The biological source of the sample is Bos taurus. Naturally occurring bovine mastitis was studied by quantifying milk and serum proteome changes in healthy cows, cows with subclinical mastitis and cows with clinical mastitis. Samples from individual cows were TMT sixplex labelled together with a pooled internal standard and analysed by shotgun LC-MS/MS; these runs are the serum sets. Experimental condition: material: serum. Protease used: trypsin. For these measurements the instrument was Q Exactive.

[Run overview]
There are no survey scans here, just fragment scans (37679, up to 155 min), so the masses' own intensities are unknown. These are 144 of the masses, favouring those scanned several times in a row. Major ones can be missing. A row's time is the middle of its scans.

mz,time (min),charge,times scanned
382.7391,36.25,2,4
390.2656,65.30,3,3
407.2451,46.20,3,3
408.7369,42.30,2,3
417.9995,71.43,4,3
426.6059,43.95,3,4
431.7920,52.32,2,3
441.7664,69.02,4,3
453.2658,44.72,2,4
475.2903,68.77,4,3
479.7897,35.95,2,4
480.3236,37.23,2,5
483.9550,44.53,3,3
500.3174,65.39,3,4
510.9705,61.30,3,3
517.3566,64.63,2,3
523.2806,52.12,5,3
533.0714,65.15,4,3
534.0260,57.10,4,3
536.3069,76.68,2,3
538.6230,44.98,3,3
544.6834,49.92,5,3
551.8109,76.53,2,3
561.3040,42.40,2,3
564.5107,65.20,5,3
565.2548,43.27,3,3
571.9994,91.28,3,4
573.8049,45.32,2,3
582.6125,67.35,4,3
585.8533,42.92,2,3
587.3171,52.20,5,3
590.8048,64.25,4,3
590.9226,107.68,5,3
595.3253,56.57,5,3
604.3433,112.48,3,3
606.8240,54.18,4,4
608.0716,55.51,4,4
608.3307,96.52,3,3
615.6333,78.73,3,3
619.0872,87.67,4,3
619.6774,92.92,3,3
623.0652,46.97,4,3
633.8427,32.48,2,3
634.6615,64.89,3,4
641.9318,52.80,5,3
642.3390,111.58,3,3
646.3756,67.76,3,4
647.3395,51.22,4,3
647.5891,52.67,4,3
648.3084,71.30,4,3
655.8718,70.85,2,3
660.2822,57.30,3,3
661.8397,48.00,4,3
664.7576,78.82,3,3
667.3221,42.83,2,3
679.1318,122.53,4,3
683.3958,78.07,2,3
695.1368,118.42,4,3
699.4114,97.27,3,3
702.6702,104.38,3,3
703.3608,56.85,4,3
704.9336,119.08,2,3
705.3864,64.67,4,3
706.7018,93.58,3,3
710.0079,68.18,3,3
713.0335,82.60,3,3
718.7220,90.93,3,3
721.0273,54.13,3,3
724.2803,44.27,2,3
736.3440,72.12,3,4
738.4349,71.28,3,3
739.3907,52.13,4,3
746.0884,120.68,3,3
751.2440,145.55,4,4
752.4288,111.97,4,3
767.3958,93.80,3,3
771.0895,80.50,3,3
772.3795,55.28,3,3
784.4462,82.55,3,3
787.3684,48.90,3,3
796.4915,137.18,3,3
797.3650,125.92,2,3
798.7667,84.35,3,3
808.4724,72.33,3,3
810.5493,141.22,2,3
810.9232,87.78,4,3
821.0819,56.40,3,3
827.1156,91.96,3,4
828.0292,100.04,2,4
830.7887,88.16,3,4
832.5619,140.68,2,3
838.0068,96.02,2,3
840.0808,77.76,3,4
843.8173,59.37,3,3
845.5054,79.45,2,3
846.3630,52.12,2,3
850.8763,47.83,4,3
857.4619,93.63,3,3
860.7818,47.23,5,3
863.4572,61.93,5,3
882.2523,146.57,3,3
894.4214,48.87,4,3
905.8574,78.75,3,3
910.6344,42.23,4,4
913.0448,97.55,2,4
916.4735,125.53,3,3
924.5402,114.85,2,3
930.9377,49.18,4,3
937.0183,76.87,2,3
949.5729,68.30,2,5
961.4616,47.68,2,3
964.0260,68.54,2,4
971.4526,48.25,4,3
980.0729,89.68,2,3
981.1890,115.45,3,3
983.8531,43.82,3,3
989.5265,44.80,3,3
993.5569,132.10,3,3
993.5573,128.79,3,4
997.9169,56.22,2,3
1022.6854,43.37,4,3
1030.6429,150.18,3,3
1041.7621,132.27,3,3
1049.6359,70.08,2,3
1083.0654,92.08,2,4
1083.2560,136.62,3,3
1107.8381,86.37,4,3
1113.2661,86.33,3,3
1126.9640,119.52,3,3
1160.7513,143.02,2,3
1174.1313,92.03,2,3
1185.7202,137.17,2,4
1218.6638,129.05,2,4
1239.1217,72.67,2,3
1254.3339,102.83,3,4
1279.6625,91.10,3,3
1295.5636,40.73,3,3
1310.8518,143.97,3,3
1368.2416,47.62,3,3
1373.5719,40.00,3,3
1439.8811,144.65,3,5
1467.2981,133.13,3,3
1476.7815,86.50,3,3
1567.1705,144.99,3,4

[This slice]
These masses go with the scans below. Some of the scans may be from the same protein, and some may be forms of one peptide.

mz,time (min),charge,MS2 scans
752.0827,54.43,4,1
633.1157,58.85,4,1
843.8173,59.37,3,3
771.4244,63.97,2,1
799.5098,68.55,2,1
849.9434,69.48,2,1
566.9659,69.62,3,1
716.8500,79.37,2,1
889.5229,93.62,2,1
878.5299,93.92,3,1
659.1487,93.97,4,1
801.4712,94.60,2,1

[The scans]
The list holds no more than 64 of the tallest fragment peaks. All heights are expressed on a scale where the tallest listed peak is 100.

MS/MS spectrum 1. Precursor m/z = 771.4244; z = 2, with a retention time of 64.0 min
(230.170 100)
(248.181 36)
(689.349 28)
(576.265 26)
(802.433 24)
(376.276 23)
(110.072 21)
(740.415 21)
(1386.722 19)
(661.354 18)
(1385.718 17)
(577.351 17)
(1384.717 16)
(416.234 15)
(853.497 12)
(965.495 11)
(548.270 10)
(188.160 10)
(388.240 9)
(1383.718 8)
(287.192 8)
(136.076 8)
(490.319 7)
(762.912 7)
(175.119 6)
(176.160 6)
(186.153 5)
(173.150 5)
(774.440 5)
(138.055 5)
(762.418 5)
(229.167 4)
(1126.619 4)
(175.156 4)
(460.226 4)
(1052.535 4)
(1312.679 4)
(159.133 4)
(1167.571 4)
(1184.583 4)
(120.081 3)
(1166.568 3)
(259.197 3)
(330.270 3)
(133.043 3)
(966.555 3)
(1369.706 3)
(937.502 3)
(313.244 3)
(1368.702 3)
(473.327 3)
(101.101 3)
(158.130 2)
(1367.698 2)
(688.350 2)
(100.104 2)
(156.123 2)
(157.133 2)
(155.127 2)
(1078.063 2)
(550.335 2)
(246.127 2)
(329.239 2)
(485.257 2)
Proposed peptide: (tmt)-GEC(cam)IIYSNK(tmt)
Match confidence: 99%
Protein: Afamin (AFM, G3MYZ3)
What each peak is: 133.043 immonium C(cam), 136.076 immonium Y, 230.170 tag ion, 259.197 a1, 287.192 b1, 376.276 y1, 388.240 a2, 416.234 b2, 490.319 y2, 548.270 a3, 576.265 b3, 577.351 y3, 661.354 a4, 689.349 b4, 740.415 y4, 762.418 p-H2O²⁺, 762.912 p-NH3²⁺, 774.440 a5, 802.433 b5, 853.497 y5, 937.502 a6, 965.495 b6, 1052.535 b7, 1126.619 y7, 1166.568 b8, 1167.571 b8+i

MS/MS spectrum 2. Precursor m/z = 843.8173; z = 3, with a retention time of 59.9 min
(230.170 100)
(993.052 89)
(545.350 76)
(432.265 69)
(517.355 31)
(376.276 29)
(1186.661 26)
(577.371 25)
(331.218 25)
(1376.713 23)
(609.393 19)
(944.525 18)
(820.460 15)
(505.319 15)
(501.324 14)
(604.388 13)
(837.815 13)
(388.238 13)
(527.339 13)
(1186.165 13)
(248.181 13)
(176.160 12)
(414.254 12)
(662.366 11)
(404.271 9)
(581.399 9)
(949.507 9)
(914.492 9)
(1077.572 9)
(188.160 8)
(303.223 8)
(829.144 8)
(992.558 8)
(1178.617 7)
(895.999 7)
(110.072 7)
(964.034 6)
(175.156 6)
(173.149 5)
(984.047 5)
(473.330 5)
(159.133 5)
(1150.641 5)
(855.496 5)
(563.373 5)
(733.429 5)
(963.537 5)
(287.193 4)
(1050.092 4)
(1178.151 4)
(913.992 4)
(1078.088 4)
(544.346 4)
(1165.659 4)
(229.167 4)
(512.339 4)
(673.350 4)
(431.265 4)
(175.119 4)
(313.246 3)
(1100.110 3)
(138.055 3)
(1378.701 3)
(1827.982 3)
Proposed peptide: (tmt)-TTIPPGK(tmt)PTTQESEVEK(tmt)
Match confidence: 99%
Protein: Ig-like domain-containing protein (A0A3Q1LPG0)
What each peak is: 230.170 tag ion, 303.223 a1, 331.218 b1, 376.276 y1, 404.271 a2, 414.254 b2-H2O, 432.265 b2, 505.319 y2, 512.339 int PGK(tmt), 517.355 a3, 527.339 b3-H2O, 545.350 b3, 577.371 b7²⁺, 604.388 y3, 609.393 int PPGK(tmt), 662.366 y14³⁺, 733.429 y4, 820.460 y5, 837.815 p-H2O³⁺, 855.496 b12²⁺, 895.999 y12²⁺, 944.525 y13²⁺, 949.507 y6, 963.537 b14²⁺, 964.034 b14²⁺+i, 984.047 y14-H2O²⁺, 993.052 y14²⁺, 1077.572 y7, 1100.110 y16²⁺, 1178.617 y8, 1376.713 y10

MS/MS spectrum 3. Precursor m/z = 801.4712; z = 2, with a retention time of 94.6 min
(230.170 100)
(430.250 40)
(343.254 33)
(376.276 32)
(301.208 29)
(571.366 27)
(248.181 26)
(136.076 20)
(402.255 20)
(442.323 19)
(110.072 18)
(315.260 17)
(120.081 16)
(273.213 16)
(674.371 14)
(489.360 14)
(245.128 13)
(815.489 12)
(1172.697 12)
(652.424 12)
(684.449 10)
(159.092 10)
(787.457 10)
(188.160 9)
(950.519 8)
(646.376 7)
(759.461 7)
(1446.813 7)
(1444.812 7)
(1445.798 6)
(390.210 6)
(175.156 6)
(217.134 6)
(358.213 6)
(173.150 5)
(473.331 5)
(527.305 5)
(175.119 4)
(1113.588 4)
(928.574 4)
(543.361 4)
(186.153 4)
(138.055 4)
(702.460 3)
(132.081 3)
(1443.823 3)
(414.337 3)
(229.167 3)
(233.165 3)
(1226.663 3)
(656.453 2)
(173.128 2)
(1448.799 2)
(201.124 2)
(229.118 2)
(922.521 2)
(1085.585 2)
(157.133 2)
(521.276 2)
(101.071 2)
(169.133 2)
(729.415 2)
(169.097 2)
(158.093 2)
Proposed peptide: (tmt)-AEPFIYYLK(tmt)
Match confidence: 99%
Protein: Afamin (AFM, G3MYZ3)
What each peak is: 120.081 immonium F, 136.076 immonium Y, 230.170 tag ion, 273.213 a1, 301.208 b1, 358.213 int PFI, 376.276 y1, 402.255 a2, 430.250 b2, 489.360 y2, 521.276 int PFIY, 527.305 b3, 646.376 a4, 652.424 y3, 674.371 b4, 759.461 a5, 787.457 b5, 815.489 y4, 922.521 a6, 928.574 y5, 950.519 b6, 1085.585 a7, 1113.588 b7, 1172.697 y7, 1226.663 b8

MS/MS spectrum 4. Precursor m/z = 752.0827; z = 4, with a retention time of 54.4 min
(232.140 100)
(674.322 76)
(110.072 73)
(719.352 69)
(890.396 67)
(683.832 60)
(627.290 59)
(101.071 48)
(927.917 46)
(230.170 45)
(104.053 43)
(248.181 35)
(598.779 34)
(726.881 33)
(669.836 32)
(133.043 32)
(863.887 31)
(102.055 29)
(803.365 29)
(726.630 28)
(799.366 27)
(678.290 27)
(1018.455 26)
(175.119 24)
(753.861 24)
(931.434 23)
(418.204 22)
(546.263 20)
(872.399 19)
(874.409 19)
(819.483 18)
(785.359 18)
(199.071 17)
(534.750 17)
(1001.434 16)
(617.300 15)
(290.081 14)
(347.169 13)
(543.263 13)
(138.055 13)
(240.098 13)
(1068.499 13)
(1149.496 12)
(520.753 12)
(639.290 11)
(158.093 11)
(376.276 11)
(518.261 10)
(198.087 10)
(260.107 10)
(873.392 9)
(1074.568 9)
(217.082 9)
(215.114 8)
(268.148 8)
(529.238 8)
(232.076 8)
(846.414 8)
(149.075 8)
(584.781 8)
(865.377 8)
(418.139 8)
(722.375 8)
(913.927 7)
Proposed peptide: (tmt)-C(cam)QC(cam)PVGHQGLAC(cam)EQMQSEGAQADGR as its M+2 isotope
Match confidence: 98%
Protein: Complement component 8, alpha polypeptide (C8A, Q2KIH5)
What each peak is: 101.071 immonium Q, 102.055 immonium E, 104.053 immonium M, 110.072 immonium H, 133.043 immonium C(cam), 158.093 y1-NH3, 175.119 y1, 199.071 int SE-H2O, 215.114 y2-NH3, 217.082 int SE, 230.170 tag ion, 232.076 int AC(cam), 232.140 y2, 260.107 int QM, 290.081 int C(cam)E, 347.169 y3, 418.139 int C(cam)EQ, 418.204 y4, 518.261 b2, 529.238 y5-NH3, 534.750 b7²⁺, 546.263 y5, 598.779 b8²⁺, 617.300 y6, 627.290 b9²⁺, 674.322 y7, 678.290 b3, 683.832 b10²⁺, 719.352 b11²⁺, 785.359 y8-H2O, 799.366 b12²⁺, 803.365 y8, 846.414 a5, 863.887 b13²⁺, 874.409 b5, 890.396 y9, 927.917 b14²⁺, 931.434 b6, 1001.434 y10-NH3, 1018.455 y10, 1068.499 b7, 1149.496 y11

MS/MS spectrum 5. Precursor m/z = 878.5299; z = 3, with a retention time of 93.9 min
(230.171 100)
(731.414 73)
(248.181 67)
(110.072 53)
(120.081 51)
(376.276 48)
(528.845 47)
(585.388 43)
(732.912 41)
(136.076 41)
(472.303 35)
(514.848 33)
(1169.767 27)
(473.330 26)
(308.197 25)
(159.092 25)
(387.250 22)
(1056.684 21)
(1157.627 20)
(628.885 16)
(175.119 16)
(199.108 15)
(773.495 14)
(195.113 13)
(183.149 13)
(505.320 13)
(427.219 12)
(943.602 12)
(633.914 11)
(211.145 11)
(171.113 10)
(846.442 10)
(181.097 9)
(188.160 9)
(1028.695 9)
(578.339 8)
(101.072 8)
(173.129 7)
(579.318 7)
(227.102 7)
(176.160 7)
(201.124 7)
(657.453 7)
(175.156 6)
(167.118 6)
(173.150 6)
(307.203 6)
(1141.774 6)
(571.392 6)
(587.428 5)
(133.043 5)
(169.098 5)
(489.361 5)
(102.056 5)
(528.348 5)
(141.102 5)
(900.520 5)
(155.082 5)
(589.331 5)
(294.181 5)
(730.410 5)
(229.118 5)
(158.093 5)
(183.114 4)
Proposed peptide: (tmt)-K(tmt)ADIGLLPPLPTLDPEEK(tmt)
Match confidence: 99%
Protein: Afamin (AFM, G3MYZ3)
What each peak is: 102.056 immonium E, 230.171 tag ion, 308.197 int LPP, 376.276 y1, 387.250 b3²⁺, 427.219 int PTLD, 472.303 b5²⁺, 505.320 y2, 528.845 b6²⁺, 579.318 y8²⁺, 585.388 b7²⁺, 587.428 b1, 633.914 b8²⁺, 731.414 y4, 732.912 y11²⁺, 773.495 b3, 846.442 y5, 943.602 b5, 1028.695 a6, 1056.684 b6, 1141.774 a7, 1157.627 y8, 1169.767 b7

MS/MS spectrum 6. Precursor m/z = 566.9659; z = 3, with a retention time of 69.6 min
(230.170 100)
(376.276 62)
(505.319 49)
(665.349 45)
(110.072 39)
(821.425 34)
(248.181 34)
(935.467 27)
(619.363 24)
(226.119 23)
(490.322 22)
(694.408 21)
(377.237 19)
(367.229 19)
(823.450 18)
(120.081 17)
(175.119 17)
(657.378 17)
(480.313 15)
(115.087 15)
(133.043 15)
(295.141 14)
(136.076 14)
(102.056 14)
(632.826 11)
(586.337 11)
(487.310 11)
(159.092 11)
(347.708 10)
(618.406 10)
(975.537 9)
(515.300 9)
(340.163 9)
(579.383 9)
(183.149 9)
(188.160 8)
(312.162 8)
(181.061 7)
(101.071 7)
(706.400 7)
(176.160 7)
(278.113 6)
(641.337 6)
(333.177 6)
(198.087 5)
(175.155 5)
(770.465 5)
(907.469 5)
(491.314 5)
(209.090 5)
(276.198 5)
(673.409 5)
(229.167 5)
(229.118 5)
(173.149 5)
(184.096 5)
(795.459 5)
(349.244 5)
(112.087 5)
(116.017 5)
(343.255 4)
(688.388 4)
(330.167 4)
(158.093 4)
Proposed peptide: (tmt)-FIESDNVC(cam)EK(tmt)
Match confidence: 99%
Protein: Afamin (AFM, G3MYZ3)
What each peak is: 102.056 immonium E, 120.081 immonium F, 133.043 immonium C(cam), 230.170 tag ion, 330.167 int IES, 333.177 y3²⁺, 349.244 a1, 376.276 y1, 377.237 b1, 487.310 y2-H2O, 490.322 b2, 505.319 y2, 619.363 b3, 665.349 y3, 688.388 b4-H2O, 706.400 b4, 821.425 b5, 907.469 a6, 935.467 b6

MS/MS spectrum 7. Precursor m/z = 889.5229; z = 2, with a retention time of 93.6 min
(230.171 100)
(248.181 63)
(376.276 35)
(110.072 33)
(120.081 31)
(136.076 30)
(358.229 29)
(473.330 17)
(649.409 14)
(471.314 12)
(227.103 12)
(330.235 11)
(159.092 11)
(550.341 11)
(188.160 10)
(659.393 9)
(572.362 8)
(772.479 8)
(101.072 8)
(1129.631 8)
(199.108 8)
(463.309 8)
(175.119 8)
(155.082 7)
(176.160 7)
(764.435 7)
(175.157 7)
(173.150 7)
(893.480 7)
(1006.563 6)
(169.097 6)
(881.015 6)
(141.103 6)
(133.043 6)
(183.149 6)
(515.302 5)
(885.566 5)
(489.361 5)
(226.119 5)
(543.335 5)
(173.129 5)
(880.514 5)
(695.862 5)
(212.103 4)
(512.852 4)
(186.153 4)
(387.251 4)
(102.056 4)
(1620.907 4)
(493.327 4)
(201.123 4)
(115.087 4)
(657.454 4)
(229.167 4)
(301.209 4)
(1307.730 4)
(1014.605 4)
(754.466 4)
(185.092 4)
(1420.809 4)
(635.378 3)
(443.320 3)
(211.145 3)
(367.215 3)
Proposed peptide: (tmt)-QLTSLLEDVSSK(tmt)
Match confidence: 99%
Protein: Afamin (AFM, G3MYZ3)
What each peak is: 101.072 immonium Q, 102.056 immonium E, 230.171 tag ion, 330.235 a1, 358.229 b1, 376.276 y1, 443.320 a2, 463.309 y2, 471.314 b2, 550.341 y3, 572.362 b3, 649.409 y4, 659.393 b4, 754.466 b5-H2O, 764.435 y5, 772.479 b5, 880.514 p-H2O²⁺, 881.015 p-NH3²⁺, 885.566 b6, 893.480 y6, 1006.563 y7, 1014.605 b7, 1129.631 b8, 1307.730 y10, 1420.809 y11

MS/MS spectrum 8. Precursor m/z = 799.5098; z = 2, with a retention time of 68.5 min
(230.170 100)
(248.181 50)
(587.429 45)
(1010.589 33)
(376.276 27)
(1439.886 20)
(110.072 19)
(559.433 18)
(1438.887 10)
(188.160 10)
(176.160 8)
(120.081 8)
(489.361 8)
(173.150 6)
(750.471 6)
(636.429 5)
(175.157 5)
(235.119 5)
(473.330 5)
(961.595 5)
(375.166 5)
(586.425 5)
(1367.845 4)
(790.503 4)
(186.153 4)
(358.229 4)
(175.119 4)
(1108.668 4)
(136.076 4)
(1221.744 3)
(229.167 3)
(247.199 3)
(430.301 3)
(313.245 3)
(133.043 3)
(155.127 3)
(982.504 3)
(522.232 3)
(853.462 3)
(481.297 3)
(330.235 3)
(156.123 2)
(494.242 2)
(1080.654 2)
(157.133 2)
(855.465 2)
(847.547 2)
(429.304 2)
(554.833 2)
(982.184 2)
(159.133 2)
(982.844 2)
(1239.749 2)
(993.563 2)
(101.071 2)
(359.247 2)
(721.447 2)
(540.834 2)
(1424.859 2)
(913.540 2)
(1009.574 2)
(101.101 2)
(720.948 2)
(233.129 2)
Proposed peptide: (tmt)-K(tmt)PYNFLK(tmt) as its M+1 isotope
Match confidence: 99%
Protein: Complement component 8, alpha polypeptide (C8A, Q2KIH5)
What each peak is: 120.081 immonium F, 136.076 immonium Y, 230.170 tag ion, 359.247 y1-NH3, 375.166 int PYN, 376.276 y1, 481.297 b4²⁺, 489.361 y2, 522.232 int PYNF, 554.833 b5²⁺, 559.433 a1, 587.429 b1, 636.429 y3, 750.471 y4, 790.503 p-NH3²⁺, 847.547 b3, 913.540 y5, 961.595 b4, 993.563 y6-NH3, 1010.589 y6, 1221.744 b6

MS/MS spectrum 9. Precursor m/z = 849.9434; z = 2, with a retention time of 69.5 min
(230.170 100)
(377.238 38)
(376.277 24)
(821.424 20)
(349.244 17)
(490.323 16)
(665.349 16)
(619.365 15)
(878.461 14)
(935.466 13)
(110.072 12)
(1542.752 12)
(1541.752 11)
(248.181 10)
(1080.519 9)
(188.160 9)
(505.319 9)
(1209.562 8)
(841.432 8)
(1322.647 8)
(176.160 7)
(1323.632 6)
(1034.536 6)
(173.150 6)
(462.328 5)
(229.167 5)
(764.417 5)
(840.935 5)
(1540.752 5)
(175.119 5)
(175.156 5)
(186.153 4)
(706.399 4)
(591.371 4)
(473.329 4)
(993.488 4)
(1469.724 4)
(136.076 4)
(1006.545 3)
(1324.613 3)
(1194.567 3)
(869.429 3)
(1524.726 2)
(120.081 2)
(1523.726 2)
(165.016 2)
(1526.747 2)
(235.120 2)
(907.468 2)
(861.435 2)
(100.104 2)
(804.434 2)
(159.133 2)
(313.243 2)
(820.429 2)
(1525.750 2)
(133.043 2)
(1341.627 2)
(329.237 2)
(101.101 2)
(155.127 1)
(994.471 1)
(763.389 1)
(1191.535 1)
The same neutral mass as scan 6, in a different charge state and at about the same time. Recurring here: scan 6's b2, b3, b4, b5, b6, y1, y2 and y3.
Proposed peptide: (tmt)-FIESDNVC(cam)EK(tmt)
Match confidence: 99%
Protein: Afamin (AFM, G3MYZ3)
What each peak is: 120.081 immonium F, 133.043 immonium C(cam), 230.170 tag ion, 349.244 a1, 376.277 y1, 377.238 b1, 462.328 a2, 490.323 b2, 505.319 y2, 591.371 a3, 619.365 b3, 665.349 y3, 706.399 b4, 764.417 y4, 821.424 b5, 840.935 p-H2O²⁺, 841.432 p-NH3²⁺, 861.435 y5-NH3, 878.461 y5, 907.468 a6, 935.466 b6, 993.488 y6, 1006.545 a7, 1034.536 b7, 1080.519 y7, 1194.567 b8, 1209.562 y8, 1322.647 y9

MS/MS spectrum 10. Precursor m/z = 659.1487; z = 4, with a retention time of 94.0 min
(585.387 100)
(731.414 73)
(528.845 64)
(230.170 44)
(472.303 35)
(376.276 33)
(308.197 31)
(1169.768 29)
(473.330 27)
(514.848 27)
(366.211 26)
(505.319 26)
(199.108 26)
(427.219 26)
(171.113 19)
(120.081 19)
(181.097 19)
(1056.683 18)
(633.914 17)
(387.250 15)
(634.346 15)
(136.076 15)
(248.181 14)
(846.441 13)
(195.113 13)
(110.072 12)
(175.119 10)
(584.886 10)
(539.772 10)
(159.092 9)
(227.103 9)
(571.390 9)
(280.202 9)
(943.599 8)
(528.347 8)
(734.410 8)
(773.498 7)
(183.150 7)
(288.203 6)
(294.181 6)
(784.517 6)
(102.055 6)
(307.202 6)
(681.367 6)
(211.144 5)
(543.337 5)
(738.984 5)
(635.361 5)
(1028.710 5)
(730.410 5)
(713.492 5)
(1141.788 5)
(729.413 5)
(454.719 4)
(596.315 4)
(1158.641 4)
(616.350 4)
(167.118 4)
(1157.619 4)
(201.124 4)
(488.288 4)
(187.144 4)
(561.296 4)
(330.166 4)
The same neutral mass as scan 5, in a different charge state and at about the same time. Shared peaks include that scan's b7, b7²⁺, b8²⁺, y1, y2, y4, y5 and y8.
Proposed peptide: (tmt)-K(tmt)ADIGLLPPLPTLDPEEK(tmt)
Match confidence: 99%
Protein: Afamin (AFM, G3MYZ3)
What each peak is: 102.055 immonium E, 167.118 int PP-CO, 171.113 int IG, 181.097 int PT-H2O, 183.150 int LP-CO, 195.113 int PP, 199.108 int PT, 211.144 int LP, 227.103 int PE, 230.170 tag ion, 308.197 int LPP, 330.166 int TLD, 366.211 y4²⁺, 376.276 y1, 387.250 b3²⁺, 427.219 int PTLD, 472.303 b5²⁺, 488.288 y2-NH3, 505.319 y2, 528.845 b6²⁺, 585.387 b7²⁺, 616.350 y3-H2O, 633.914 b8²⁺, 731.414 y4, 738.984 b10²⁺, 773.498 b3, 846.441 y5, 943.599 b5, 1056.683 b6, 1157.619 y8, 1169.768 b7

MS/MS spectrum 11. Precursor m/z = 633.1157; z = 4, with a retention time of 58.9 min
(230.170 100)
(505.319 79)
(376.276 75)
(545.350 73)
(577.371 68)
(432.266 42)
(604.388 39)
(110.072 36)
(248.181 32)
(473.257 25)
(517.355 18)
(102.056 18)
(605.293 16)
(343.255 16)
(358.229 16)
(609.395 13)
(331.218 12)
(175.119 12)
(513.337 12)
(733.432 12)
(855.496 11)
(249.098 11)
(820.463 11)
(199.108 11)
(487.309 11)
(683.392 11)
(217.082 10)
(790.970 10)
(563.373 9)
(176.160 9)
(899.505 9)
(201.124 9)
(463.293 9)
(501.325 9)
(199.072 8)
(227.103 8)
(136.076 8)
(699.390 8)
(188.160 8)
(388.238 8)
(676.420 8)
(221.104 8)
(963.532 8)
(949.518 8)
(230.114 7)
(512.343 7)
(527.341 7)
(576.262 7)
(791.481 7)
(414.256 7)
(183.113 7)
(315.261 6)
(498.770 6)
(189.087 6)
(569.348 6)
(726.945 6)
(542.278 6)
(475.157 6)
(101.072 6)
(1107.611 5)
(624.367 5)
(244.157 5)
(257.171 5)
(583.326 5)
The same neutral mass as scan 2, in a different charge state. The peaks in common include that scan's b7²⁺, b12²⁺, b14²⁺, y1, y2, y3, y4 and y5.
Proposed peptide: (tmt)-TTIPPGK(tmt)PTTQESEVEK(tmt)
Match confidence: 99%
Protein: Ig-like domain-containing protein (A0A3Q1LPG0)
What each peak is: 101.072 immonium Q, 102.056 immonium E, 189.087 int ES-CO, 199.072 int ES-H2O, 199.108 int PT, 217.082 int ES, 230.114 int TQ, 230.170 tag ion, 244.157 y2-H2O²⁺, 331.218 b1, 376.276 y1, 414.256 b2-H2O, 432.266 b2, 487.309 y2-H2O, 505.319 y2, 512.343 int PGK(tmt), 517.355 a3, 527.341 b3-H2O, 545.350 b3, 577.371 b7²⁺, 604.388 y3, 609.395 int PPGK(tmt), 676.420 b9²⁺, 726.945 b10²⁺, 733.432 y4, 790.970 b11²⁺, 820.463 y5, 855.496 b12²⁺, 963.532 b14²⁺

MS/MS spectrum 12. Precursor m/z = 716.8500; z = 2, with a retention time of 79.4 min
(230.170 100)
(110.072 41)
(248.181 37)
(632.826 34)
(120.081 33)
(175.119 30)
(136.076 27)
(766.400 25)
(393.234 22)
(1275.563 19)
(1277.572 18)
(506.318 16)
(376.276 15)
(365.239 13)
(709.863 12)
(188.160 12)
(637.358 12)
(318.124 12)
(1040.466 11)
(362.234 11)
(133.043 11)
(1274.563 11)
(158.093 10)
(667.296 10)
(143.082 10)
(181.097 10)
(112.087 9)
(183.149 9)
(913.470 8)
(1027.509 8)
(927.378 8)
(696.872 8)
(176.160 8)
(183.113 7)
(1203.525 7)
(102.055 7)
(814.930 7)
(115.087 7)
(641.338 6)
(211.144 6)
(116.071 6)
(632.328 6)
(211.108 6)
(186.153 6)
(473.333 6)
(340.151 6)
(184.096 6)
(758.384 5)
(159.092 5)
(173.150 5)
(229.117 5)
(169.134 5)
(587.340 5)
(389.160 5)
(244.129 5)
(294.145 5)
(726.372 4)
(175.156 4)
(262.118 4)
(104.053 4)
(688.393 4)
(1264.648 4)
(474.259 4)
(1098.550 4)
Proposed peptide: (tmt)-YLMEFNAC(cam)R
Match confidence: 99%
Protein: Complement component 8, alpha polypeptide (C8A, Q2KIH5)
What each peak is: 102.055 immonium E, 104.053 immonium M, 112.087 immonium R-NH3, 120.081 immonium F, 133.043 immonium C(cam), 136.076 immonium Y, 158.093 y1-NH3, 175.119 y1, 230.170 tag ion, 318.124 y2-NH3, 365.239 a1, 389.160 y3-NH3, 393.234 b1, 506.318 b2, 637.358 b3, 667.296 y5, 766.400 b4, 913.470 b5, 927.378 y7, 1027.509 b6, 1040.466 y8, 1098.550 b7

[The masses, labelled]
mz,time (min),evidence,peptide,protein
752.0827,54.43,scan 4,(tmt)-C(cam)QC(cam)PVGHQGLAC(cam)EQMQSEGAQADGR as its M+2 isotope,C8A
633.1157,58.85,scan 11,(tmt)-TTIPPGK(tmt)PTTQESEVEK(tmt),Ig-like domain-containing protein (A0A3Q1LPG0)
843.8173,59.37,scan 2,(tmt)-TTIPPGK(tmt)PTTQESEVEK(tmt),Ig-like domain-containing protein (A0A3Q1LPG0)
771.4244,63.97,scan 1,(tmt)-GEC(cam)IIYSNK(tmt),AFM
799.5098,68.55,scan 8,(tmt)-K(tmt)PYNFLK(tmt) as its M+1 isotope,C8A
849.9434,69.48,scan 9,(tmt)-FIESDNVC(cam)EK(tmt),AFM
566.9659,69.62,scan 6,(tmt)-FIESDNVC(cam)EK(tmt),AFM
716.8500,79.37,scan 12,(tmt)-YLMEFNAC(cam)R,C8A
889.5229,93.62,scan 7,(tmt)-QLTSLLEDVSSK(tmt),AFM
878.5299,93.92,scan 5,(tmt)-K(tmt)ADIGLLPPLPTLDPEEK(tmt),AFM
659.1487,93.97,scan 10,(tmt)-K(tmt)ADIGLLPPLPTLDPEEK(tmt),AFM
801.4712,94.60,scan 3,(tmt)-AEPFIYYLK(tmt),AFM

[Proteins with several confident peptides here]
- Scans 1, 3, 5, 6, 7, 9 and 10: 5 peptides of Afamin (AFM, G3MYZ3). These scans cover residues 130-147, 206-214, 254-265, 311-319 and 333-342 of its 604 residues.
- Scans 4, 8 and 12: 3 peptides of Complement component 8, alpha polypeptide (C8A, Q2KIH5). These scans cover residues 211-217, 495-503 and 522-546 of its 589 residues.